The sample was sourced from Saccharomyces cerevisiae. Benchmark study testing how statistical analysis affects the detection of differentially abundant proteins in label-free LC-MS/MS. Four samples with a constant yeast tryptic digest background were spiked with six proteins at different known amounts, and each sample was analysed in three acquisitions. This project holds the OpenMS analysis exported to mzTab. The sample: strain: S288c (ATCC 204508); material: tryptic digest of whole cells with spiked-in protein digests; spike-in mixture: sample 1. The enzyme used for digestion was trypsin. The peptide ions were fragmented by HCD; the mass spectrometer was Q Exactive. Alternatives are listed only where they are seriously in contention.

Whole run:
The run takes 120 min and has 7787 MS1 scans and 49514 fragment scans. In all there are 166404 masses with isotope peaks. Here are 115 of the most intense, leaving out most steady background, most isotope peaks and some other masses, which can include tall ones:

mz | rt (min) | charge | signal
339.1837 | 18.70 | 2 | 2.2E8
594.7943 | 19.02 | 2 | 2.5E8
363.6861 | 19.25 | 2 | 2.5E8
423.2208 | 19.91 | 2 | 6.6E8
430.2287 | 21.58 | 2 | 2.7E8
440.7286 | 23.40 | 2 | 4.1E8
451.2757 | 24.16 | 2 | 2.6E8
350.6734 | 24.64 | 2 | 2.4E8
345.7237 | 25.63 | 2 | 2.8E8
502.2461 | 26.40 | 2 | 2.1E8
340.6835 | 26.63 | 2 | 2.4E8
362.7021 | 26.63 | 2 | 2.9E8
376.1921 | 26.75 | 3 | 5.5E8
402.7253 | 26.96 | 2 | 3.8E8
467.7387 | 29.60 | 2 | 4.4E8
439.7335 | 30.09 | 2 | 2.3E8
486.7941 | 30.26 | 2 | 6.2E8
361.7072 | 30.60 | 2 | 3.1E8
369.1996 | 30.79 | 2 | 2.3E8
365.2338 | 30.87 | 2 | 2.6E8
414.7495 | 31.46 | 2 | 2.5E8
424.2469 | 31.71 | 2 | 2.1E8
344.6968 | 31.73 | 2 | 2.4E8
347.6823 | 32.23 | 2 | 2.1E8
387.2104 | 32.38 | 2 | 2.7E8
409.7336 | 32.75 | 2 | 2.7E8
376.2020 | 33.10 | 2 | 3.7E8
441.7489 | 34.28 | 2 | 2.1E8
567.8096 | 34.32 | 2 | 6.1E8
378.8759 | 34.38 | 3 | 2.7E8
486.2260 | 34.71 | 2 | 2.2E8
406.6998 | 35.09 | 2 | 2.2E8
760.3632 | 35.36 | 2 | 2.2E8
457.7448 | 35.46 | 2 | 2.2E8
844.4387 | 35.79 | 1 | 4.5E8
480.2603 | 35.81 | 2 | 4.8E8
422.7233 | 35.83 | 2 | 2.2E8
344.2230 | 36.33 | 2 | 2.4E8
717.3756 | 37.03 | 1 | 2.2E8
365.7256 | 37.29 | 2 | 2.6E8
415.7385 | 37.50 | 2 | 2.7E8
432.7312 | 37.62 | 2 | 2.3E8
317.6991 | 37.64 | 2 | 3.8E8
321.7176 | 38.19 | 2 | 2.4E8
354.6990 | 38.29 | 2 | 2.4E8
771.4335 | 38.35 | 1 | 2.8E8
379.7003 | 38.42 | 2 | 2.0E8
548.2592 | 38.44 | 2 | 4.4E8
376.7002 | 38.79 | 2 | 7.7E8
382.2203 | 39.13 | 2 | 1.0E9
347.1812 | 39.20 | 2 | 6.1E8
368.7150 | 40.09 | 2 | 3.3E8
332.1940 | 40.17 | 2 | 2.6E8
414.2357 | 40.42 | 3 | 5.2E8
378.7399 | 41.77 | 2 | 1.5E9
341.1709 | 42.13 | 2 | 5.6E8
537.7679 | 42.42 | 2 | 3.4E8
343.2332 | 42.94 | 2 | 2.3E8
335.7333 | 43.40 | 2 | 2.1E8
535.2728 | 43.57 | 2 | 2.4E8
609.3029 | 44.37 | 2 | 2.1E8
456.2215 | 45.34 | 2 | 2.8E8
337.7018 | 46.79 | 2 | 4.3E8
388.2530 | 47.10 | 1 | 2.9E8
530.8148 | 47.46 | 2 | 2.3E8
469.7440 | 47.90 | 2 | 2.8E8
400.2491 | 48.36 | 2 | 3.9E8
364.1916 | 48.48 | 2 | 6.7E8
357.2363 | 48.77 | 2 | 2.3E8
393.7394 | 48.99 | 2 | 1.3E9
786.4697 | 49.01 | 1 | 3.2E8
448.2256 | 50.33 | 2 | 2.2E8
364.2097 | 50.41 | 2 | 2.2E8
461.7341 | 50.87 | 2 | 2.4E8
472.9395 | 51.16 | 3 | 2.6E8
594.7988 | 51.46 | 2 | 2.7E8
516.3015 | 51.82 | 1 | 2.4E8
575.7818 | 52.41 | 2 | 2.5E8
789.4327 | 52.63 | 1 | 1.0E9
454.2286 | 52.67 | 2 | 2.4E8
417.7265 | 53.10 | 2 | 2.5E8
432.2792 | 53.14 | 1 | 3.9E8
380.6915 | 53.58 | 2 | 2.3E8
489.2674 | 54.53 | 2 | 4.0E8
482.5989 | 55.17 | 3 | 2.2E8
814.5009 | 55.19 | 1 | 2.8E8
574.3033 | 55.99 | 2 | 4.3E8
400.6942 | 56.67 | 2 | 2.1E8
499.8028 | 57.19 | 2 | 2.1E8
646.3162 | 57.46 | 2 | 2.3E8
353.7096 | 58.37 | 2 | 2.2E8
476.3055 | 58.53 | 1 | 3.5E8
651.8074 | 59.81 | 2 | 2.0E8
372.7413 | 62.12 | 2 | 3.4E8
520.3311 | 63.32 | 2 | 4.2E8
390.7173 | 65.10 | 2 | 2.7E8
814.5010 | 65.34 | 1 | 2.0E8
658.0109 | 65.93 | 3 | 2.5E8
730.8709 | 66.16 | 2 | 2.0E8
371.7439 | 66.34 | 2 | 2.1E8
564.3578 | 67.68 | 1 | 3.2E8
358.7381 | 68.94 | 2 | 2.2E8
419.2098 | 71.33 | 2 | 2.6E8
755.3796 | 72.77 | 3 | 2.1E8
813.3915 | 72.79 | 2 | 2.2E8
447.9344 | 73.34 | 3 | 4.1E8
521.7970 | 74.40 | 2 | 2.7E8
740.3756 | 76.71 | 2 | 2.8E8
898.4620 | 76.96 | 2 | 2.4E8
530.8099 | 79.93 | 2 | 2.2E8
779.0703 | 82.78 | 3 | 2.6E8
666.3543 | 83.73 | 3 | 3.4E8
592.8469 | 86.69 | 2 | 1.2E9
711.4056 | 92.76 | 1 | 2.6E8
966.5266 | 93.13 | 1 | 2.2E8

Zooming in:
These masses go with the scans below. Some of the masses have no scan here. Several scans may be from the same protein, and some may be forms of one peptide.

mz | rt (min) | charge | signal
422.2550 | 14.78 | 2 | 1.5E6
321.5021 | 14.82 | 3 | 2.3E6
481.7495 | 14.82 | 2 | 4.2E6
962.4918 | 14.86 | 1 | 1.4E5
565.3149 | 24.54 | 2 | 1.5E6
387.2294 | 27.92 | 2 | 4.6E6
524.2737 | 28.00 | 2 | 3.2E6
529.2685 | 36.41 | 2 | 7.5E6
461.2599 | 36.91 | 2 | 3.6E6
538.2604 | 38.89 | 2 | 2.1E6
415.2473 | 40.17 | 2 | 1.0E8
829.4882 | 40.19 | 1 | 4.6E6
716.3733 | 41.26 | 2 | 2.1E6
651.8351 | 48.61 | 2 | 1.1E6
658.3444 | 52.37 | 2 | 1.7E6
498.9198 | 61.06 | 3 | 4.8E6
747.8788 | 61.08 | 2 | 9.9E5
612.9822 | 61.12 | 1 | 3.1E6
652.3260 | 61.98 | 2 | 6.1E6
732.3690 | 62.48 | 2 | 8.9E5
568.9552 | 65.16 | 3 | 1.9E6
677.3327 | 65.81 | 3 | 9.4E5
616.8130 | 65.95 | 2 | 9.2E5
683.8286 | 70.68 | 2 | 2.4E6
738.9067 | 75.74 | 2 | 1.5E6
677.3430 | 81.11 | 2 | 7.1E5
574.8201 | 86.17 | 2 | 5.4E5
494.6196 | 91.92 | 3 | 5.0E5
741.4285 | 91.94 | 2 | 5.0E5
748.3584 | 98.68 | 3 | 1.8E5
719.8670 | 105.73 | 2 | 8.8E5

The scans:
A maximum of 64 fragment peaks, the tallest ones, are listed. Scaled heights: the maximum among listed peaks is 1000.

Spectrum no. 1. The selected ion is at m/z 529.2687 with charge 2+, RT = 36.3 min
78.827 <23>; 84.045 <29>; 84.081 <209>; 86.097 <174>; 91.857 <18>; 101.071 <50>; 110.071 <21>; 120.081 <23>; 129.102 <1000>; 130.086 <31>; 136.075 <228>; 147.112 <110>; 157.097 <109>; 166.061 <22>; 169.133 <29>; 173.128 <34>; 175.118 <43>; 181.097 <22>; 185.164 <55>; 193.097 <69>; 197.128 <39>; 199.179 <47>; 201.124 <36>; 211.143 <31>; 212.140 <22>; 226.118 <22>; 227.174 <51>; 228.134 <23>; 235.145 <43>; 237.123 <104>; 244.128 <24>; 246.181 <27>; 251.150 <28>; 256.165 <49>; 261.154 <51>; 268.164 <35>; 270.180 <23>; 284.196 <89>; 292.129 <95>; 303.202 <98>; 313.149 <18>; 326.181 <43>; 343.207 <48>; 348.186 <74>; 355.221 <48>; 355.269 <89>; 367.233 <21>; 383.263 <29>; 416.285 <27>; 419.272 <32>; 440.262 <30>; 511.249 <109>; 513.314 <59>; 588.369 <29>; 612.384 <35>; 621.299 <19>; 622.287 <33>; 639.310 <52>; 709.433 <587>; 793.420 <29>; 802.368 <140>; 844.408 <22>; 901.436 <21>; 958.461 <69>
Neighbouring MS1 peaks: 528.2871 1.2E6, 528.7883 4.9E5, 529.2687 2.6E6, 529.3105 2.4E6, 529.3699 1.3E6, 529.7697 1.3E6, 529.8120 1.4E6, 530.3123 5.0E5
Likeliest peptide: VGVYQYSNK
Conf.: very high, 99%
Fragment matches:
ion	m/z
imm(Q-NH3)	84.045
imm(K-NH3)	84.081
imm(Q)	101.071
a2	129.102
y1-NH3	130.086
imm(Y)	136.075
y1	147.112
b2	157.097
y2-NH3	244.128
b3	256.165
y2	261.154
int YQ	292.129
y3	348.186
y4	511.249
y5-H2O	621.299
y5	639.310
y6	802.368
y7	901.436
y8	958.461

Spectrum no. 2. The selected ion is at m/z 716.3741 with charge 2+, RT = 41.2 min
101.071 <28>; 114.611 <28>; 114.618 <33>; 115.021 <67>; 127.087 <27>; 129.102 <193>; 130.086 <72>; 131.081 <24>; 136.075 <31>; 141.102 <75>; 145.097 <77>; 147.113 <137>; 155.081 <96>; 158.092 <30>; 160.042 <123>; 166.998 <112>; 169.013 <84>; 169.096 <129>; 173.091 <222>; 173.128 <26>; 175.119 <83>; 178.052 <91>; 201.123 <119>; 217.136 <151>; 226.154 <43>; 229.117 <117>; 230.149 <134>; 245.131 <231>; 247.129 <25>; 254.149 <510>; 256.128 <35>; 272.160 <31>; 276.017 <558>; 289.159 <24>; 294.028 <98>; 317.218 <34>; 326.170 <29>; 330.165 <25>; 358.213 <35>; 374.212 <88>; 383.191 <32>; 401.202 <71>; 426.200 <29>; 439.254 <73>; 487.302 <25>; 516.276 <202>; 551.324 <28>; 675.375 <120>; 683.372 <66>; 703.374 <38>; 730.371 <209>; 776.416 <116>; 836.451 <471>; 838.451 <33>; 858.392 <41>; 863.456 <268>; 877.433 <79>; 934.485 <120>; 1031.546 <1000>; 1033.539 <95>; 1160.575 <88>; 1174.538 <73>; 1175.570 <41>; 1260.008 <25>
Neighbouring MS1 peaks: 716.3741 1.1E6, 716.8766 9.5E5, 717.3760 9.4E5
Likeliest peptide: ATVEPASTSTIAQR
Conf.: very high, 99%
Fragment matches:
ion	m/z
imm(Q)	101.071
int PA-CO	141.102
a2	145.097
b2-H2O	155.081
y1-NH3	158.092
int PA	169.096
b2	173.091
int TV-CO	173.128
y1	175.119
int TV	201.123
int VE	229.117
b3-H2O	254.149
int PAS	256.128
b3	272.160
int VEP	326.170
int TVE	330.165
y3	374.212
b4-H2O	383.191
b4	401.202
y4	487.302
y10 2+	516.276
y6	675.375
y7	776.416
y8	863.456
y9	934.485
y10	1031.546
y11	1160.575

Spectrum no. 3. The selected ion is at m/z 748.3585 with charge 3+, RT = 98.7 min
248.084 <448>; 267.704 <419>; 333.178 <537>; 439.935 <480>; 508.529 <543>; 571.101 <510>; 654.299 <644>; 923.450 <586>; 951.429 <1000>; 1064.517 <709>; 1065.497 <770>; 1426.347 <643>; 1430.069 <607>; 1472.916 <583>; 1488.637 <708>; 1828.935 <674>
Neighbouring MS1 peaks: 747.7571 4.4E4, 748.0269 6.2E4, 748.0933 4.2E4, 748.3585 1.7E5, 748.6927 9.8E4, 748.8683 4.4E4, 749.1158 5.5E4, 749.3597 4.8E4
Likeliest peptide: VHGSSWPAELIELC(+57.02)QMADAK with an M+1 precursor
Conf.: low, 60%
Fragment matches:
ion	m/z
y3	333.178
b6	654.299
b9	951.429
b10	1064.517

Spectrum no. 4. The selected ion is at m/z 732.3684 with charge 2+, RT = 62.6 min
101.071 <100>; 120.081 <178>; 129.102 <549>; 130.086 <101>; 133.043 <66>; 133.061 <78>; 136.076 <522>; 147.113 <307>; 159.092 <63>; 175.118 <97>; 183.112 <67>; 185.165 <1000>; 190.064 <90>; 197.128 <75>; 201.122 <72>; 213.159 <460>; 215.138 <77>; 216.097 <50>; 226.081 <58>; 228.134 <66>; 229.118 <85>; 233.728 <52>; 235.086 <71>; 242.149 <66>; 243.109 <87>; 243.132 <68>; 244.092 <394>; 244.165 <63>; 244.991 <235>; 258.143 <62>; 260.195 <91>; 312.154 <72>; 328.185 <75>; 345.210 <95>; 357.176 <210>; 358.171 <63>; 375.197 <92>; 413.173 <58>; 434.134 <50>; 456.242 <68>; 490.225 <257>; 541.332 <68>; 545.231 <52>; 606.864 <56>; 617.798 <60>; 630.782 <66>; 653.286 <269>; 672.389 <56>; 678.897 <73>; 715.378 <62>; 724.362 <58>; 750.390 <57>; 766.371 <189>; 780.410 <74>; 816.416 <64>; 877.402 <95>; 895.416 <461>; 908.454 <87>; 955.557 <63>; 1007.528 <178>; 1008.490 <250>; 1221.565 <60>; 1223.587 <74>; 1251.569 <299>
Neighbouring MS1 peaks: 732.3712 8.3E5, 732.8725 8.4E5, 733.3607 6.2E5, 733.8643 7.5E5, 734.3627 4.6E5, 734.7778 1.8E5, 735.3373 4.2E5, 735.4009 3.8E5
Likeliest peptide: VIDQIELYDNNK
Conf.: very high, 99%
Fragment matches:
ion	m/z
imm(Q)	101.071
y1-H2O	129.102
y1-NH3	130.086
imm(Y)	136.076
y1	147.113
a2	185.165
int ID-CO	201.122
b2	213.159
int IE-CO	215.138
int DQ-CO	216.097
int ID	229.118
int QI	242.149
int IE	243.132
int DQ	244.092
b3	328.185
int IDQ	357.176
y3-NH3	358.171
y3	375.197
b4	456.242
y4	490.225
y5	653.286
y6	766.371
y7-H2O	877.402
y7	895.416
y8	1008.490
y10	1251.569

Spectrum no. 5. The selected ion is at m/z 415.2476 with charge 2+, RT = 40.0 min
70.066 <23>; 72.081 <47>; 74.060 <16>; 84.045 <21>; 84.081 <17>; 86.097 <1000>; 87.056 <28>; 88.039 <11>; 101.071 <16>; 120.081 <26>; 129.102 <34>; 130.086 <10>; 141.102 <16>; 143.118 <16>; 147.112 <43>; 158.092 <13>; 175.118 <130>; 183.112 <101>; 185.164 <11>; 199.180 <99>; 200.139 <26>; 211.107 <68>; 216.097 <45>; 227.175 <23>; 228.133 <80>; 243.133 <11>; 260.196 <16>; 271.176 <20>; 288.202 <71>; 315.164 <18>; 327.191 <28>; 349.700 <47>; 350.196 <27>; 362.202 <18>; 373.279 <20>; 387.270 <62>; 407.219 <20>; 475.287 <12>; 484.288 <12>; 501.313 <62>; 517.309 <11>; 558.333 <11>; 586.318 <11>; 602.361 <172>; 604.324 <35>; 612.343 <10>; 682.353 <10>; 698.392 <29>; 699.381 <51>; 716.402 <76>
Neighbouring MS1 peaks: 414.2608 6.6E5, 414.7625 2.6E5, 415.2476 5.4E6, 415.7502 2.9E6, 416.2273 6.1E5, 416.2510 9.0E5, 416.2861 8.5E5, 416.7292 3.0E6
Likeliest peptide: LNTNVIR
Conf.: very high, 99%
Fragment matches:
ion	m/z
imm(V)	72.081
imm(T)	74.060
imm(L/I)	86.097
imm(N)	87.056
y1-NH3	158.092
y1	175.118
a2	200.139
b2-NH3	211.107
int NT	216.097
b2	228.133
y2-NH3	271.176
y2	288.202
int TNV	315.164
y6-H2O 2+	349.700
y3	387.270
y4-NH3	484.288
y4	501.313
y5	602.361
y6-H2O	698.392
y6-NH3	699.381
y6	716.402

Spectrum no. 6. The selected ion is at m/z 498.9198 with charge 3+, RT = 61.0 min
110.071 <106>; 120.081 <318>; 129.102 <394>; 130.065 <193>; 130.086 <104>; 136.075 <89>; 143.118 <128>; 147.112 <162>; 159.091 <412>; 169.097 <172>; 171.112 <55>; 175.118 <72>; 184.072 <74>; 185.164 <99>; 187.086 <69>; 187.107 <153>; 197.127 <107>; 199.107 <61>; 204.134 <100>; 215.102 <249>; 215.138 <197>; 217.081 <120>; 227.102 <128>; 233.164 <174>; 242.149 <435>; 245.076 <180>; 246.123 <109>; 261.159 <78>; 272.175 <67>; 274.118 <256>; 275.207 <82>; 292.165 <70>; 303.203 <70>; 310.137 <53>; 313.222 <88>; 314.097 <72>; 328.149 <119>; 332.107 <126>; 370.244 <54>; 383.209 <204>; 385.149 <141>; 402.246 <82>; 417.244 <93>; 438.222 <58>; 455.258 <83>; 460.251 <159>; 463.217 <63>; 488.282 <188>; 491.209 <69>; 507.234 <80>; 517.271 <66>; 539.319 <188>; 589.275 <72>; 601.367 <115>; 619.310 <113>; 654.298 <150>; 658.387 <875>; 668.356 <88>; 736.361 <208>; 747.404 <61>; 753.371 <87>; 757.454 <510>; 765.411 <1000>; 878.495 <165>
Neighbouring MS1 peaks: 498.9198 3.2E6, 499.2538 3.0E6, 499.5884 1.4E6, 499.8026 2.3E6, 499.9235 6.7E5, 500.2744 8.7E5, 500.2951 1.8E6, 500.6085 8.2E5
Likeliest peptide: VDESWLPETYKK
Conf.: very high, 99%
Fragment matches:
ion	m/z
y1-H2O	129.102
y1-NH3	130.086
imm(Y)	136.075
y1	147.112
imm(W)	159.091
a2	187.107
b2	215.102
y4-H2O 2+	261.159
y2	275.207
int PET-H2O	310.137
int DES-H2O	314.097
int PET	328.149
int DES	332.107
y6 2+	383.209
int PETY	491.209
y4	539.319
int PETYK	619.310
y5	668.356
y6-H2O	747.404
y6	765.411
y7	878.495

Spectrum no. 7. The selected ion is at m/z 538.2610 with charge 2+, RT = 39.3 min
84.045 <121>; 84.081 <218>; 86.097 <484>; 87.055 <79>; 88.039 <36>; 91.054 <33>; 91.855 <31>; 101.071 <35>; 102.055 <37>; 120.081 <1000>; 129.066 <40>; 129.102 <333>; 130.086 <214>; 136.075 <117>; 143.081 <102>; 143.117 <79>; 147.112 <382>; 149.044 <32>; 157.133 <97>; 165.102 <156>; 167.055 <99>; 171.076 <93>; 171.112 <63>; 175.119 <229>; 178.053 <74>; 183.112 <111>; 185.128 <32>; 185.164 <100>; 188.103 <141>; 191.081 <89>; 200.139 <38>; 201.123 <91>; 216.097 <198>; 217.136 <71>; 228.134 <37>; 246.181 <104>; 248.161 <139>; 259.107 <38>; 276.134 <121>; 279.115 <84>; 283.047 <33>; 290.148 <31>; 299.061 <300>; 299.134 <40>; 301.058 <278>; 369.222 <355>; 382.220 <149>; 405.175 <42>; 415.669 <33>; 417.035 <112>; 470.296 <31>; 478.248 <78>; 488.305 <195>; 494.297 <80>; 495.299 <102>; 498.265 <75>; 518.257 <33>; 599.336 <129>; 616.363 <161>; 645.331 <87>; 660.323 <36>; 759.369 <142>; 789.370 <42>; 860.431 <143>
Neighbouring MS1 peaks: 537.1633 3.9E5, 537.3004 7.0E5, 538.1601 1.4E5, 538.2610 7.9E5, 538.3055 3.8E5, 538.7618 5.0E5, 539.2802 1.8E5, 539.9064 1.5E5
Likeliest peptide: NTTNFEPPR
Conf.: very high, 99%
Fragment matches:
ion	m/z
imm(E-H2O)	84.045
a1	87.055
imm(E)	102.055
imm(F)	120.081
y1	175.119
a2	188.103
b2	216.097
b3-H2O	299.134
y3	369.222
y4	498.265
y5	645.331
y6	759.369
y7	860.431

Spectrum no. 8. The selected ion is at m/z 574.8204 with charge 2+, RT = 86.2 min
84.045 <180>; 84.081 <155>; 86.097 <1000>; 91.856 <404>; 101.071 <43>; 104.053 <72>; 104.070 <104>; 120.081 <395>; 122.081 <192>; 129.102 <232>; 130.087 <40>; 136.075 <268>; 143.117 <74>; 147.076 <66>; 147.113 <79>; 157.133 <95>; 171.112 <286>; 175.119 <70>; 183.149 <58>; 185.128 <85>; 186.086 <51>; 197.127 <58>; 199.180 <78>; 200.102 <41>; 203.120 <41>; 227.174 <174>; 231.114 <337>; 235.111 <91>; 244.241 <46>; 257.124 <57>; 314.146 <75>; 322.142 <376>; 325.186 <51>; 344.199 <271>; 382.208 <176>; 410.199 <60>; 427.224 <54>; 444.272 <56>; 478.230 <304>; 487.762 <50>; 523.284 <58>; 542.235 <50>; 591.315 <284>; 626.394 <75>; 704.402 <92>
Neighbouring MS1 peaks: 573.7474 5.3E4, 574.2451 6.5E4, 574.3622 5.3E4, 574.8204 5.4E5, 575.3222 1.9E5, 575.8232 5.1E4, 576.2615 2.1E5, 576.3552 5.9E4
Likeliest peptide: no peptide assigned

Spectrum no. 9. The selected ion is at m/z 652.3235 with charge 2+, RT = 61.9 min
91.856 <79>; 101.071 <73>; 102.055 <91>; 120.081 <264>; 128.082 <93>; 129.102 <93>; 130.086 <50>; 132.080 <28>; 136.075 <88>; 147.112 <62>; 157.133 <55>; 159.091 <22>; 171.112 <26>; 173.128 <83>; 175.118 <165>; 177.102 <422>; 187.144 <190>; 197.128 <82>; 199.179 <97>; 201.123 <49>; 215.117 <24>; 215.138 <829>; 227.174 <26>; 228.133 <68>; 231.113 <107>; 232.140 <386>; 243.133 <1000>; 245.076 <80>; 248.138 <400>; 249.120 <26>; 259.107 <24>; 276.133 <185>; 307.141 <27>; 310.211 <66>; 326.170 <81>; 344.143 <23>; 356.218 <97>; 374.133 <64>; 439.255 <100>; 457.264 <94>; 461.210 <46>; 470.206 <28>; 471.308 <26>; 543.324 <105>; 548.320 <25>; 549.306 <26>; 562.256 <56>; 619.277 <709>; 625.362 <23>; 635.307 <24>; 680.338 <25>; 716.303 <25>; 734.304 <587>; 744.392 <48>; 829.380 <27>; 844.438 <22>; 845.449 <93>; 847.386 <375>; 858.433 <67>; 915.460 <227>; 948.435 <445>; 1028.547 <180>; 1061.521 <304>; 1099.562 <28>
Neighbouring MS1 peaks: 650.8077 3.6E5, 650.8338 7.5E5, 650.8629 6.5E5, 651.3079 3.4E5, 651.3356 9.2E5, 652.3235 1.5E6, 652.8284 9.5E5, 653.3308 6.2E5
Likeliest peptide: LELTLDGTNDGR
Conf.: very high, 99%
Fragment matches:
ion	m/z
imm(E)	102.055
y1	175.118
a2	215.138
y2	232.140
b2	243.133
b3	356.218
b4-H2O	439.255
b4	457.264
y4	461.210
y5	562.256
y6	619.277
y7	734.304
y8-H2O	829.380
y8	847.386
y9	948.435
y10	1061.521

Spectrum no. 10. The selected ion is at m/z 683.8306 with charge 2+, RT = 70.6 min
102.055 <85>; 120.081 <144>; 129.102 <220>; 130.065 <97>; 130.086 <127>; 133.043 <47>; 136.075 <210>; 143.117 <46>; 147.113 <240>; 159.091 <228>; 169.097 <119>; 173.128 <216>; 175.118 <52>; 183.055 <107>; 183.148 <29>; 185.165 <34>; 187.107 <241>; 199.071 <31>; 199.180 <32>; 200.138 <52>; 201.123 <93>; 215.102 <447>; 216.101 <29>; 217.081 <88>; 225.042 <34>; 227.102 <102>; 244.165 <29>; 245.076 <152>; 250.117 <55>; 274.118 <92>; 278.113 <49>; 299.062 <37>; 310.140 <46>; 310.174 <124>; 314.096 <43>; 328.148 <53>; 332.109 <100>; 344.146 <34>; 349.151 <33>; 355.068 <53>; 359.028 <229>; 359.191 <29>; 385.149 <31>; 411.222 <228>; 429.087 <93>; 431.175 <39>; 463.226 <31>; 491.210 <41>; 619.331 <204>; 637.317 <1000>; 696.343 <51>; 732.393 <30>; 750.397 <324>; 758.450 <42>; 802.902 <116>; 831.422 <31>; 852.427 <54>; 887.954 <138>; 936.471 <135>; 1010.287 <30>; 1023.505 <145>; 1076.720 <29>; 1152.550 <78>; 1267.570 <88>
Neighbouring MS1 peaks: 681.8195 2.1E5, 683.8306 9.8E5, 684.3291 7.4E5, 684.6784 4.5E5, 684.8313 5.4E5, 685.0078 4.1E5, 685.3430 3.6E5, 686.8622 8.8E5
Compared with scan 6, this peptide measures about 128.09 Da lighter. Shared peaks include scan 6's b2 and y1. Shifted by that mass: scan 6's y4 to 411.222 (y3 here), y6 to 637.317 (y5 here), y7 to 750.397 (y6 here).
Likeliest peptide: VDESWLPETYK
Conf.: very high, 99%
Fragment matches:
ion	m/z
imm(E)	102.055
y1-H2O	129.102
y1-NH3	130.086
imm(Y)	136.075
y1	147.113
imm(W)	159.091
a2	187.107
int ES-H2O	199.071
b2	215.102
int ES	217.081
int PE	227.102
int DE	245.076
int SW	274.118
int PET-H2O	310.140
y2	310.174
int DES-H2O	314.096
int PET	328.148
int DES	332.109
b3	344.146
y3	411.222
b4	431.175
int PETY	491.210
y5	637.317
y6-H2O	732.393
y6	750.397
y7	936.471
y8	1023.505
y9	1152.550
y10	1267.570

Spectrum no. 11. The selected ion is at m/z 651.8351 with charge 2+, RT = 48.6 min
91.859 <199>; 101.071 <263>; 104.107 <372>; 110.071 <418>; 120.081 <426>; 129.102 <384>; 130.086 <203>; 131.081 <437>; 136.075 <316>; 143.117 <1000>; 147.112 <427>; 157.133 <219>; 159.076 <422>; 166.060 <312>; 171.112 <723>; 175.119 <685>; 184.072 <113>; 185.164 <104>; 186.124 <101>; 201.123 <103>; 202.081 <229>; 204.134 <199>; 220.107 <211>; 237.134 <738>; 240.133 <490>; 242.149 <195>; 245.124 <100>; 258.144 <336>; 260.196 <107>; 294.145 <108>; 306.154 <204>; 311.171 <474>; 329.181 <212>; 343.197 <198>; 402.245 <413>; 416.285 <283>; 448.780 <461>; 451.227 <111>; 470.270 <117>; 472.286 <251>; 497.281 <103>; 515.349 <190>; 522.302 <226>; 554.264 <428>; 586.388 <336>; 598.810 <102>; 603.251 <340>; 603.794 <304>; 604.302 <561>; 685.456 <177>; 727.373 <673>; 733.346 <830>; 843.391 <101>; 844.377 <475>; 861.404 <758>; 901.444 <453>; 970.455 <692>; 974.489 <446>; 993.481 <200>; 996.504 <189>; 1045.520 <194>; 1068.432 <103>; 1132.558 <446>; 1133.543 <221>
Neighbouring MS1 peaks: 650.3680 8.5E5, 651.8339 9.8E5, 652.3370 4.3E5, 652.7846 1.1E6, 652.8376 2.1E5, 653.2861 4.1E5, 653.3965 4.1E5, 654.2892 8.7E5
Likeliest peptide: AVSALQESDNLR
Conf.: very high, 99%
Fragment matches:
ion	m/z
imm(Q)	101.071
int SA-CO	131.081
a2	143.117
int SA	159.076
b2	171.112
y1	175.119
b3-H2O	240.133
int LQ	242.149
b3	258.144
b4-H2O	311.171
b4	329.181
y3	402.245
y5	604.302
y6	733.346
y7-H2O	843.391
y7-NH3	844.377
y7	861.404
y8	974.489
y9	1045.520
y10	1132.558

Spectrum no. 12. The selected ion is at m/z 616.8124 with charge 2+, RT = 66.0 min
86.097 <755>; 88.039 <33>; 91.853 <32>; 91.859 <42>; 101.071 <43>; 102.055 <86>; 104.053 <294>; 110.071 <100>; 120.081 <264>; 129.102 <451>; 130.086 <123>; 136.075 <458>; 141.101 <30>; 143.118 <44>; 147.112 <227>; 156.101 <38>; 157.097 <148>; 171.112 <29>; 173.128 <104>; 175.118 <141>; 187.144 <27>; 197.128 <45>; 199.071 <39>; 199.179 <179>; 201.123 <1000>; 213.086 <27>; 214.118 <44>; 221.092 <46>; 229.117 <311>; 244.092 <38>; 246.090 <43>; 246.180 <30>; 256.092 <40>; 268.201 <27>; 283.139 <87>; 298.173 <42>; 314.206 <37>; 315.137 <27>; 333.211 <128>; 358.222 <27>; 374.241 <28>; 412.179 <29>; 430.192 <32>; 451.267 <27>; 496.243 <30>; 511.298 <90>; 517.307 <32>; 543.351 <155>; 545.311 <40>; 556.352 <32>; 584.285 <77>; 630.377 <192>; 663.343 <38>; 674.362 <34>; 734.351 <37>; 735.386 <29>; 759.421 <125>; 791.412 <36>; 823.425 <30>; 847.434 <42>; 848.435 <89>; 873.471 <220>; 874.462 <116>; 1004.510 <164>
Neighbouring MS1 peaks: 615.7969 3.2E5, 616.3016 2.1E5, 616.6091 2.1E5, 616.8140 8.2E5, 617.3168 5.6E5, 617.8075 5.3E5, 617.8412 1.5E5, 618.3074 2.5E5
Likeliest peptide: DIMNESPISVK
Conf.: very high, 99%
Fragment matches:
ion	m/z
imm(L/I)	86.097
a1	88.039
imm(E)	102.055
imm(M)	104.053
y1-H2O	129.102
y1-NH3	130.086
y1	147.112
a2	201.123
b2	229.117
int NE	244.092
int MN	246.090
y2	246.180
int SPI	298.173
y3	333.211
y5	543.351
y6	630.377
y7	759.421
y8	873.471
y9	1004.510

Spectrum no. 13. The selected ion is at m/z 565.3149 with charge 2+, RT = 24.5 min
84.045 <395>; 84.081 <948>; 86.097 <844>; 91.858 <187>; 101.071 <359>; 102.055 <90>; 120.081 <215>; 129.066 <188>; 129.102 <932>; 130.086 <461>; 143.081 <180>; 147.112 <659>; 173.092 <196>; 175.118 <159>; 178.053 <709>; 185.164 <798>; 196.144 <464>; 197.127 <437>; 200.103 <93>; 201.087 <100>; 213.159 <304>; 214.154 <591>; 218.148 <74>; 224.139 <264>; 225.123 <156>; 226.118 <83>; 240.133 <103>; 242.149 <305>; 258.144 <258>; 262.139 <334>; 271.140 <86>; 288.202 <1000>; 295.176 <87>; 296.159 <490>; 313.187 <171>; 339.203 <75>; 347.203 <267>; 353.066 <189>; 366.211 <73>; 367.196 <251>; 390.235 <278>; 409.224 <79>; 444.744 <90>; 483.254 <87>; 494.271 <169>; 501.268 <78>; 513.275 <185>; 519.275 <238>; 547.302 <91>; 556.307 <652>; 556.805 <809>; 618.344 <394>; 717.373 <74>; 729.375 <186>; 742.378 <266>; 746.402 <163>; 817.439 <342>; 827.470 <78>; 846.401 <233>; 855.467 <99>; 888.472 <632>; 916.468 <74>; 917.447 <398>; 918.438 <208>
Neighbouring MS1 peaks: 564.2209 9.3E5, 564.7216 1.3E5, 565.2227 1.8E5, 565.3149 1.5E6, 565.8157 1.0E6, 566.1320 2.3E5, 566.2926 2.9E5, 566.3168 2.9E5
Likeliest peptide: QLAAQVEKDK
Conf.: very high, 99%
Fragment matches:
ion	m/z
imm(E-H2O)	84.045
imm(K-NH3)	84.081
imm(L/I)	86.097
a1	101.071
imm(E)	102.055
y1-H2O	129.102
y1-NH3	130.086
int AA	143.081
y1	147.112
int AQ	200.103
a2	214.154
b2-H2O	224.139
b2-NH3	225.123
int EK-H2O	240.133
b2	242.149
int EK	258.144
y2	262.139
int AAQ	271.140
b3-H2O	295.176
b3-NH3	296.159
b3	313.187
b4-H2O	366.211
b4-NH3	367.196
y3	390.235
y7 2+	409.224
y8 2+	444.744
b9-H2O 2+	483.254
b5-H2O	494.271
y4-H2O	501.268
y4	519.275
parent-H2O 2+	556.307
parent-NH3 2+	556.805
y5	618.344
y6-NH3	729.375
y6	746.402
y7	817.439
y8	888.472

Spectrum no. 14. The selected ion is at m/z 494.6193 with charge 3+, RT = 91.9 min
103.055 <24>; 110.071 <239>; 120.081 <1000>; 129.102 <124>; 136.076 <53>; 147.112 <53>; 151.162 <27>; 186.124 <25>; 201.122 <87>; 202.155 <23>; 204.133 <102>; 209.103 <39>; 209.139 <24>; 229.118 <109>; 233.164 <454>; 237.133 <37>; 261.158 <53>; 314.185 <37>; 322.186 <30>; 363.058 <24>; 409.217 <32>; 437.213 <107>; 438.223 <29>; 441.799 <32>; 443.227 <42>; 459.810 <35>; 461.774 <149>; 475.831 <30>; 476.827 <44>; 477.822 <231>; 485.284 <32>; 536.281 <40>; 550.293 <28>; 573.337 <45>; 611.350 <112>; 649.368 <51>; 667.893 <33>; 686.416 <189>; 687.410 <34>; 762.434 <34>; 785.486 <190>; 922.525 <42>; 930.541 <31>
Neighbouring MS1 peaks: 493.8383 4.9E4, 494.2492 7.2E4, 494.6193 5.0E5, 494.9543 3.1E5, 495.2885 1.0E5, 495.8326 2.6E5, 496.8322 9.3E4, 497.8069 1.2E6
Likeliest peptide: FIDLAHVLLQQGK
Conf.: very high, 99%
Fragment matches:
ion	m/z
imm(H)	110.071
imm(F)	120.081
y1-H2O	129.102
y1	147.112
y2-H2O	186.124
int ID-CO	201.122
y2	204.133
int AH	209.103
int HV-CO	209.139
int ID	229.118
a2	233.164
int HV	237.133
b2	261.158
int LAH	322.186
int DLAH	437.213
y4-NH3	443.227
y8 2+	461.774
y5	573.337
y11 2+	611.350
y12 2+	667.893
y6	686.416
y7	785.486

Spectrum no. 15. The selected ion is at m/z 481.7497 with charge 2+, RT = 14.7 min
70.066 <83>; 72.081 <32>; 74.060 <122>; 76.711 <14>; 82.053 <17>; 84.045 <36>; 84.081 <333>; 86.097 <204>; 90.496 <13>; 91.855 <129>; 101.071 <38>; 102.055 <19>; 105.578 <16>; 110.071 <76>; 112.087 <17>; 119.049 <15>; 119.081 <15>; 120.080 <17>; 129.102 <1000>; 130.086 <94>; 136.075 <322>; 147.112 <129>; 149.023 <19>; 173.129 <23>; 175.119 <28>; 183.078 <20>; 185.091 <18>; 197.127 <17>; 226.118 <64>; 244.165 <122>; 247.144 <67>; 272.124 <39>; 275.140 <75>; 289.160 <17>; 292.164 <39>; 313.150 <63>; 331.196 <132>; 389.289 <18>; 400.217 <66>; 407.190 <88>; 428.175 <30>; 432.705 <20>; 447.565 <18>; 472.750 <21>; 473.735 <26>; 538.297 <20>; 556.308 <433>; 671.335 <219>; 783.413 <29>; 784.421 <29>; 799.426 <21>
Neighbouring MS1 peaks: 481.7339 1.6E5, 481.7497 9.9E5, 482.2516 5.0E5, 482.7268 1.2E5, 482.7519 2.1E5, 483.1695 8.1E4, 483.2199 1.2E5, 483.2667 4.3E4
Likeliest peptide: YKDPQSPK
Conf.: very high, 99%
Fragment matches:
ion	m/z
imm(P)	70.066
imm(Q-NH3)	84.045
imm(K-NH3)	84.081
imm(Q)	101.071
y1-H2O	129.102
y1-NH3	130.086
imm(Y)	136.075
y1	147.112
int SP	185.091
int PQ	226.118
y2	244.165
b2-NH3	275.140
b2	292.164
int PQS	313.150
y3	331.196
y7 2+	400.217
b3	407.190
int DPQS	428.175
y5-H2O	538.297
y5	556.308
y6	671.335
y7	799.426

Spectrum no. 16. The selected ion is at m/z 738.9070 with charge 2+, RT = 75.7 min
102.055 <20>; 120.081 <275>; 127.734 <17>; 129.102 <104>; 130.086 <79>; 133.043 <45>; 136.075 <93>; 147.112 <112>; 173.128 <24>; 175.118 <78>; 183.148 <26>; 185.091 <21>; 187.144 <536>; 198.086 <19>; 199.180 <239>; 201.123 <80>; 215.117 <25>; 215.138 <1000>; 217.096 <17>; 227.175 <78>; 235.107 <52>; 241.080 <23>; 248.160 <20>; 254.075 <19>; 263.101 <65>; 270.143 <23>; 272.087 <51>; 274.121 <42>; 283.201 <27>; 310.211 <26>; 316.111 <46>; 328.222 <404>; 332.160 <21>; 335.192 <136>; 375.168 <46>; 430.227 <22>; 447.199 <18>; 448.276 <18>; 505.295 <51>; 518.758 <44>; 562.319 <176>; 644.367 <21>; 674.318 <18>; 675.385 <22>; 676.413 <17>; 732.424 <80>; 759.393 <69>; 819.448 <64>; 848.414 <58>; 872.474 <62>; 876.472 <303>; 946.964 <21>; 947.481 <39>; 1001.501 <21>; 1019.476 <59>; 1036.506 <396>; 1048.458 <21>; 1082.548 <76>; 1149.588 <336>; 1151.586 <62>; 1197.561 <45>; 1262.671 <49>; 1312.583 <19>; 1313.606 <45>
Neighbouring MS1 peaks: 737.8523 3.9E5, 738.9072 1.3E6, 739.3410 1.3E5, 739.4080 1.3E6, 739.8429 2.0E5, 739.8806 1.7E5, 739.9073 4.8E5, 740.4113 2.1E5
Likeliest peptide: TLIIC(+57.02)GSGLGGISTK
Conf.: very high, 99%
Fragment matches:
ion	m/z
y1-H2O	129.102
y1-NH3	130.086
imm(C(cam))	133.043
y1	147.112
int IS-CO	173.128
a2	187.144
int LI-CO	199.180
int IS	201.123
b2	215.138
int LI	227.175
y2	248.160
int IC(+57.02)	274.121
b3-H2O	310.211
b3	328.222
y3	335.192
y10-NH3 2+	430.227
y4	448.276
y5	505.295
y11 2+	518.758
y6	562.319
y8	732.424
y9	819.448
y10	876.472
y11-NH3	1019.476
y11	1036.506
y12	1149.588
y13	1262.671

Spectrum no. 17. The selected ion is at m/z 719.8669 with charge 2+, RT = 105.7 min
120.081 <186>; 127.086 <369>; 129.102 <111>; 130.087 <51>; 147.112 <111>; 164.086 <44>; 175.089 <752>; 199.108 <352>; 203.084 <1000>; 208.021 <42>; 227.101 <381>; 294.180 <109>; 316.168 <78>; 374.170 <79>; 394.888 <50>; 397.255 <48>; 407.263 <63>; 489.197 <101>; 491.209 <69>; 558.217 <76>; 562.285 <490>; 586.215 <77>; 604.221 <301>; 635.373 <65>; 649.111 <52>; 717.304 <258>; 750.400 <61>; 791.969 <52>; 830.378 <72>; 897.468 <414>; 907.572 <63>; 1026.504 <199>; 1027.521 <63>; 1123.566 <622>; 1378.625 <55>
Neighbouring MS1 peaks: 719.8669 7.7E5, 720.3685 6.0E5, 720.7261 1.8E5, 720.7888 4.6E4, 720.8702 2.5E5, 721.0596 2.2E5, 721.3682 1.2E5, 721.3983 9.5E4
Likeliest peptide: AMIPEFDDIIFK
Conf.: very high, 99%
Fragment matches:
ion	m/z
imm(F)	120.081
y1-H2O	129.102
y1-NH3	130.087
y1	147.112
a2	175.089
int PE-CO	199.108
b2	203.084
int PE	227.101
y2	294.180
b3	316.168
int PEF	374.170
y3	407.263
int PEFD	489.197
int FDDI	491.209
y9 2+	562.285
int PEFDD	604.221
y5	635.373
int PEFDDI	717.304
y6	750.400
y7	897.468
y8	1026.504
y9	1123.566

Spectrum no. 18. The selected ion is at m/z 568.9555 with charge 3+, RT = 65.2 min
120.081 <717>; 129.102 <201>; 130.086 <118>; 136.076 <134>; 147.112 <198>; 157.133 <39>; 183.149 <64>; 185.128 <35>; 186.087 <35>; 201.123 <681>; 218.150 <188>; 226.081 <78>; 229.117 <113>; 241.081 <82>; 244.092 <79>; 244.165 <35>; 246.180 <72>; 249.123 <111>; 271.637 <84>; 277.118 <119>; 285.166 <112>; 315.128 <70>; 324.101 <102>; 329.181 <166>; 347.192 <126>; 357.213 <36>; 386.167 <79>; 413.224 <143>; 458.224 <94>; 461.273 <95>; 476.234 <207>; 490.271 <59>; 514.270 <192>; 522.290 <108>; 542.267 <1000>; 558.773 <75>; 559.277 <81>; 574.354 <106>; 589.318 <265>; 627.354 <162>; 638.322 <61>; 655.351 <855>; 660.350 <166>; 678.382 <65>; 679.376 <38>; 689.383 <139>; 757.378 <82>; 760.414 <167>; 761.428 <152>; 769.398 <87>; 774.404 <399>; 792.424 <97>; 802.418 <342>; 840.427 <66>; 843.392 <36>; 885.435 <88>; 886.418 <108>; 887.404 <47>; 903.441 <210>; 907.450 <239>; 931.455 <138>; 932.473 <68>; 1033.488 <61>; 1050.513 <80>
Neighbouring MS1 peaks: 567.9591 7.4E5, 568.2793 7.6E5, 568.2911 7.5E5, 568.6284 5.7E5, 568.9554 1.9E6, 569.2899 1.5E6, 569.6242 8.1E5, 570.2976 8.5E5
Likeliest peptide: RQQELFENALEEAK
Conf.: very high, 99%
Fragment matches:
ion	m/z
imm(F)	120.081
y1-H2O	129.102
y1-NH3	130.086
y1	147.112
int AL-CO	157.133
int AL	185.128
int NA	186.087
y2-NH3	201.123
y2	218.150
int EN-H2O	226.081
int EN	244.092
int FE-CO	249.123
b4 2+	271.637
int FE	277.118
b2	285.166
int ENA	315.128
y3-H2O	329.181
y3	347.192
int QQE	386.167
b3	413.224
y4-H2O	458.224
y4	476.234
a4	514.270
b4	542.267
b9 2+	558.773
b9 2+ isotope	559.277
y5	589.318
a5	627.354
b5-NH3	638.322
b5	655.351
y6	660.350
y7-NH3	757.378
y7	774.404
b6	802.418
y8-H2O	885.435
y8-NH3	886.418
y8	903.441
b7	931.455
y9-NH3	1033.488
y9	1050.513

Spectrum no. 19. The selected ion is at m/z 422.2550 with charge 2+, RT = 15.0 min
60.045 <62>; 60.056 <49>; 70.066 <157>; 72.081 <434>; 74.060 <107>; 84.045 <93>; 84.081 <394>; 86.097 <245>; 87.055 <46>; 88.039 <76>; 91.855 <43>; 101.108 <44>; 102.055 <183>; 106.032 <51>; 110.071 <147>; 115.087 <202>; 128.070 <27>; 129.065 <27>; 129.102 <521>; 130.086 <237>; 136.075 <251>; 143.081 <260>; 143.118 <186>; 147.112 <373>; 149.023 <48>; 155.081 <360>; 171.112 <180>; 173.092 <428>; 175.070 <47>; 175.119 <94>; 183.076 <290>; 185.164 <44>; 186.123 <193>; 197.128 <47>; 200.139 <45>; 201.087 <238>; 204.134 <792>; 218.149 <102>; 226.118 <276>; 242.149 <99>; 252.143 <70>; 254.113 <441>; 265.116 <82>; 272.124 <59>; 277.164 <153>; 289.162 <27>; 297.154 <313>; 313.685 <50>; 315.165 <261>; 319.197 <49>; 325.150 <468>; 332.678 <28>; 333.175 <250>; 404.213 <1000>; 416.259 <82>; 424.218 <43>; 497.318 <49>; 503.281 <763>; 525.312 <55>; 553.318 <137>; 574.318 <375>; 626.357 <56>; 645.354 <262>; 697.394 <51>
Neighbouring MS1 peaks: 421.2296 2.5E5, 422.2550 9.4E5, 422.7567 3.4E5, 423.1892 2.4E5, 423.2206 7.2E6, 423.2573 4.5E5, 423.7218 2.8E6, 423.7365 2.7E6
Likeliest peptide: SRAPITAK
Conf.: moderate, 75%
Fragment matches:
ion	m/z
a1	60.045
imm(P)	70.066
imm(T)	74.060
imm(K-NH3)	84.081
imm(L/I)	86.097
imm(K)	101.108
y1-H2O	129.102
y1-NH3	130.086
y1	147.112
y2-H2O	200.139
y2	218.149
b6 2+	313.685
y3	319.197
a5	497.318
b5	525.312
b6	626.357
b7	697.394
Further peaks fit a co-eluting peptide: EAAAVAEGK (2+), giving b2 201.087, y2 204.134, b3 272.124, y3 333.175, y4 404.213, y5 503.281, y6 574.318, y7 645.354

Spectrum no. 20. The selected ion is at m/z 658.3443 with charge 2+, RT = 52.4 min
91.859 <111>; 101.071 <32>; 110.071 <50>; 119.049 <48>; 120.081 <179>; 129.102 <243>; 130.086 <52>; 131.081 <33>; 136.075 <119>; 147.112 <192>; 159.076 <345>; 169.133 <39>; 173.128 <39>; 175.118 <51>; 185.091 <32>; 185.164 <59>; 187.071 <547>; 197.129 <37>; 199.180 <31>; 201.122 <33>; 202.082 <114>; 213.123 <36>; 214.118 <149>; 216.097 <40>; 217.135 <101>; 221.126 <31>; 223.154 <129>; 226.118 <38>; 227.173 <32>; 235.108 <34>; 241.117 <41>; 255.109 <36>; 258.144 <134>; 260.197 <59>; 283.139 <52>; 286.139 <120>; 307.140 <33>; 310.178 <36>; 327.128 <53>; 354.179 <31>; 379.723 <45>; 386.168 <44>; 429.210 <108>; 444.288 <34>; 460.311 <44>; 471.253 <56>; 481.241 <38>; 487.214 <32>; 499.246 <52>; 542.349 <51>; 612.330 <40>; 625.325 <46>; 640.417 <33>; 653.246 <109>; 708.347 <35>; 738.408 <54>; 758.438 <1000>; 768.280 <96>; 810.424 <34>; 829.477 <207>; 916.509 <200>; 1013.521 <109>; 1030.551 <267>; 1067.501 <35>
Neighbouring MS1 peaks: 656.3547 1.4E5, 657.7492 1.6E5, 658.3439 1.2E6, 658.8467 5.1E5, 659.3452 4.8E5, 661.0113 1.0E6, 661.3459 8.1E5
Likeliest peptide: DAVNSAPSNSLLK
Conf.: very high, 99%
Fragment matches:
ion	m/z
y1-H2O	129.102
y1-NH3	130.086
y1	147.112
a2	159.076
int SL-CO	173.128
int PS	185.091
b2	187.071
int LL-CO	199.180
int SL	201.122
int NS	202.082
int VN	214.118
int LL	227.173
a3	258.144
y2	260.197
b3	286.139
y7 2+	379.723
int PSNS	386.168
y4	460.311
b5	487.214
int PSNSL	499.246
int PSNSLL	612.330
y7	758.438
y8	829.477
y9	916.509
y10-NH3	1013.521
y10	1030.551

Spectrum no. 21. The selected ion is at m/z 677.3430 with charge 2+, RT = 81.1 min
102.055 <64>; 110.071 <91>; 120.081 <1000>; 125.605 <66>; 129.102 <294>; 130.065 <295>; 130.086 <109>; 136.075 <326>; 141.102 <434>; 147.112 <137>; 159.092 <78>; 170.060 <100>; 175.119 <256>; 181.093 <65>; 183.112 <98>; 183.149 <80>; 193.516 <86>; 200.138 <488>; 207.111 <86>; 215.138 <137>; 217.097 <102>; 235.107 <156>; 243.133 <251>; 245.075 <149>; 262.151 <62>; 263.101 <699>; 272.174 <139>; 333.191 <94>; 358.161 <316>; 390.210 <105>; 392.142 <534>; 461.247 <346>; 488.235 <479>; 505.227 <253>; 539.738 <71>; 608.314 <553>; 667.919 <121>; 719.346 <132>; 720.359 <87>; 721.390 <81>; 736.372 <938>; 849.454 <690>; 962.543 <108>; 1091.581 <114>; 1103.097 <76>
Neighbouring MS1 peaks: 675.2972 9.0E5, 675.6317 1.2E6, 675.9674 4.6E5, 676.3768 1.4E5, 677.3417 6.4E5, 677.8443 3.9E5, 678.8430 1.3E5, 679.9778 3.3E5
Likeliest peptide: FDELLQFAQSR
Conf.: very high, 99%
Fragment matches:
ion	m/z
imm(E)	102.055
imm(F)	120.081
y1	175.119
int EL-CO	215.138
a2	235.107
int EL	243.133
int DE	245.075
y2	262.151
b2	263.101
int DEL	358.161
y3	390.210
b3	392.142
y4	461.247
b4	505.227
y5	608.314
y6-NH3	719.346
y6	736.372
y7	849.454
y8	962.543
y9	1091.581

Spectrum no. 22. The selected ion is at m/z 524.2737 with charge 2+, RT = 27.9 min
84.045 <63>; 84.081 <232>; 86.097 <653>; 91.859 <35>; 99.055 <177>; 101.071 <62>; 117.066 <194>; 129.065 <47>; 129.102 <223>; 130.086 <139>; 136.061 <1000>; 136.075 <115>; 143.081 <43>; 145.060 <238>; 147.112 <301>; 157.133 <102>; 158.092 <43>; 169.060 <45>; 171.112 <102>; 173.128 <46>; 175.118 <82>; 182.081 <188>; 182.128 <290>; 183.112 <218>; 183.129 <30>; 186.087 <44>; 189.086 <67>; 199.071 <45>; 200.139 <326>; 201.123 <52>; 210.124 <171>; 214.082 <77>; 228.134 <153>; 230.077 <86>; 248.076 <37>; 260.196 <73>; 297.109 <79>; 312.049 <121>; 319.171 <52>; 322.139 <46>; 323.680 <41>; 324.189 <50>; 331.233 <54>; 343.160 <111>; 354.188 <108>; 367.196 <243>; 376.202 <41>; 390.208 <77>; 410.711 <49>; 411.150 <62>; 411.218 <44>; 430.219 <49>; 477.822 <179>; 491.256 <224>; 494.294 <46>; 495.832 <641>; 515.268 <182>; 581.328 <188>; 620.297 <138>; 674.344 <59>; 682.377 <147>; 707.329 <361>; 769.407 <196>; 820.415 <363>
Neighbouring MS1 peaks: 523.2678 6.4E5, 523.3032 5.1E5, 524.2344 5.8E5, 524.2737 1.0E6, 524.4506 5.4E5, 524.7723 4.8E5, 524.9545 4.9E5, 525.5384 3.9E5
Likeliest peptide: QVLSETASGR
Conf.: very high, 99%
Fragment matches:
ion	m/z
imm(E-H2O)	84.045
imm(L/I)	86.097
a1	101.071
y1-NH3	158.092
y1	175.118
a2	200.139
b2-H2O	210.124
b2	228.134
y3	319.171
b3-NH3	324.189
y4	390.208
y8 2+	410.711
b4-NH3	411.218
y5	491.256
parent-H2O 2+	515.268
y6	620.297
y7	707.329
y8	820.415

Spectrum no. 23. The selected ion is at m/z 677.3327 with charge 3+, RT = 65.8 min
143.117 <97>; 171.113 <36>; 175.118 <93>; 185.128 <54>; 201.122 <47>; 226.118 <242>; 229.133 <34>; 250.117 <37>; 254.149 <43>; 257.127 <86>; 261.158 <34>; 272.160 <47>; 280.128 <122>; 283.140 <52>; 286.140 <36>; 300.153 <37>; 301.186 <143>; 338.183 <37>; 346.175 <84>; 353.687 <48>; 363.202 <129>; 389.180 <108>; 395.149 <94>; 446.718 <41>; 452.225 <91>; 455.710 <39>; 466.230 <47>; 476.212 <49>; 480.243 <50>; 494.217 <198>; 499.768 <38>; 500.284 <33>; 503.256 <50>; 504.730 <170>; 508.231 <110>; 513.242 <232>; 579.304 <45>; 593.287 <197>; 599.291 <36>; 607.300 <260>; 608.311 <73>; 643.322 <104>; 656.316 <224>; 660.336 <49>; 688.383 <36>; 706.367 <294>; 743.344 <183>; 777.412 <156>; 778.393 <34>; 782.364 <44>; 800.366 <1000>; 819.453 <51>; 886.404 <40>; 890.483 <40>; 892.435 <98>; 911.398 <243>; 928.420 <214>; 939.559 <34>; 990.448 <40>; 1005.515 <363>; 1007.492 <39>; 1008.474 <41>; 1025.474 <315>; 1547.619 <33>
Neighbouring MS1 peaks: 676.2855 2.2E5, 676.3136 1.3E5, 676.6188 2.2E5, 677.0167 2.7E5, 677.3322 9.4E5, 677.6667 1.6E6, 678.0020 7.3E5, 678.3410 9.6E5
Likeliest peptide: IPC(+57.02)HVVLADPQGSGFYNR
Conf.: very high, 99%
Fragment matches:
ion	m/z
y1	175.118
int LA	185.128
int PQ	226.118
int PQG	283.140
y4 2+	300.153
b6 2+	353.687
int PC(+57.02)H	395.149
y3	452.225
y8-H2O 2+	455.710
int PC(+57.02)HV	494.217
b9 2+	503.256
y9-NH3 2+	504.730
b4	508.231
y9 2+	513.242
a5	579.304
int PC(+57.02)HVV	593.287
y4	599.291
b5	607.300
y5	656.316
b6	706.367
y6	743.344
y7	800.366
b7	819.453
b8	890.483
y8-NH3	911.398
y8	928.420
b9	1005.515
y9	1025.474

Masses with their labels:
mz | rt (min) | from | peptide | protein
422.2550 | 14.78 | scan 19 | SRAPITAK (uncertain) | PRS4 (or a close relative), if the peptide is right
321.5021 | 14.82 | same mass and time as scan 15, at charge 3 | YKDPQSPK | PIL1
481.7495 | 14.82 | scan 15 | YKDPQSPK | PIL1
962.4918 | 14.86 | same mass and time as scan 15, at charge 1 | YKDPQSPK | PIL1
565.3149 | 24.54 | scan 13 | QLAAQVEKDK | PGA2
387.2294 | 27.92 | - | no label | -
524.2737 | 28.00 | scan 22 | QVLSETASGR | PBP4
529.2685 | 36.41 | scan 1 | VGVYQYSNK | PRS4 (or a close relative)
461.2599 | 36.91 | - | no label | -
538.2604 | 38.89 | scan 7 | NTTNFEPPR | PNP1
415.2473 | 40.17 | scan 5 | LNTNVIR | GAS1
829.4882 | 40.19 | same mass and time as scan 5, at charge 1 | LNTNVIR | GAS1
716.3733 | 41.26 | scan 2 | ATVEPASTSTIAQR | HOS3
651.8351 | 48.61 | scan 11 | AVSALQESDNLR | BNI1
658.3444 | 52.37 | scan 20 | DAVNSAPSNSLLK | HOS3
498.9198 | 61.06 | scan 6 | VDESWLPETYKK | IRC22
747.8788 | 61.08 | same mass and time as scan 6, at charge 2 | VDESWLPETYKK | IRC22
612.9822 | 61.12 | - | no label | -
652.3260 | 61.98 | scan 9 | LELTLDGTNDGR | ARD1
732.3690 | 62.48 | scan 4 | VIDQIELYDNNK | BNI1
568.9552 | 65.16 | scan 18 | RQQELFENALEEAK | PGA2
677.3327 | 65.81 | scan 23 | IPC(+57.02)HVVLADPQGSGFYNR | MCY1
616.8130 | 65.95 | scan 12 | DIMNESPISVK | GEF1
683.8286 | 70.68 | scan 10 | VDESWLPETYK | IRC22
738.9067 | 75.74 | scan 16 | TLIIC(+57.02)GSGLGGISTK | PNP1
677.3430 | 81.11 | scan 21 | FDELLQFAQSR | VPS16
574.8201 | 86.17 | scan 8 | no label | -
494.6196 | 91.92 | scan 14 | FIDLAHVLLQQGK | VPS16
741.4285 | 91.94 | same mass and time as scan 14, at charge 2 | FIDLAHVLLQQGK | VPS16
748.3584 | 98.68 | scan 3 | VHGSSWPAELIELC(+57.02)QMADAK with an M+1 precursor (uncertain) | HOS3, if the peptide is right
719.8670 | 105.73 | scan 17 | AMIPEFDDIIFK | HOS3

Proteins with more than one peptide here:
- Scans 2, 17 and 20: 3 peptides of Histone deacetylase HOS3 (HOS3, Q02959). These scans cover residues 485-523 of its 697 residues. Scan 3 may belong here too.
- Scans 4 and 11: 2 peptides of Protein BNI1 (BNI1, P41832). These scans cover residues 597-608 and 1555-1566 of its 1953 residues.
- Scans 6 and 10: 2 peptides of Increased recombination centers protein 22 (IRC22, P40006). These scans cover residues 214-225 of its 225 residues.
- Scans 7 and 16: 2 peptides of Purine nucleoside phosphorylase (PNP1, Q05788). These scans cover residues 31-54 of its 311 residues.
- Scans 13 and 18: 2 peptides of Processing of GAS1 and ALP protein 2 (PGA2, P53903). These scans cover residues 49-58 and 96-109 of its 129 residues.
- Scans 14 and 21: 2 peptides of Vacuolar protein sorting-associated protein 16 (VPS16, Q03308). These scans cover residues 586-598 and 700-710 of its 798 residues.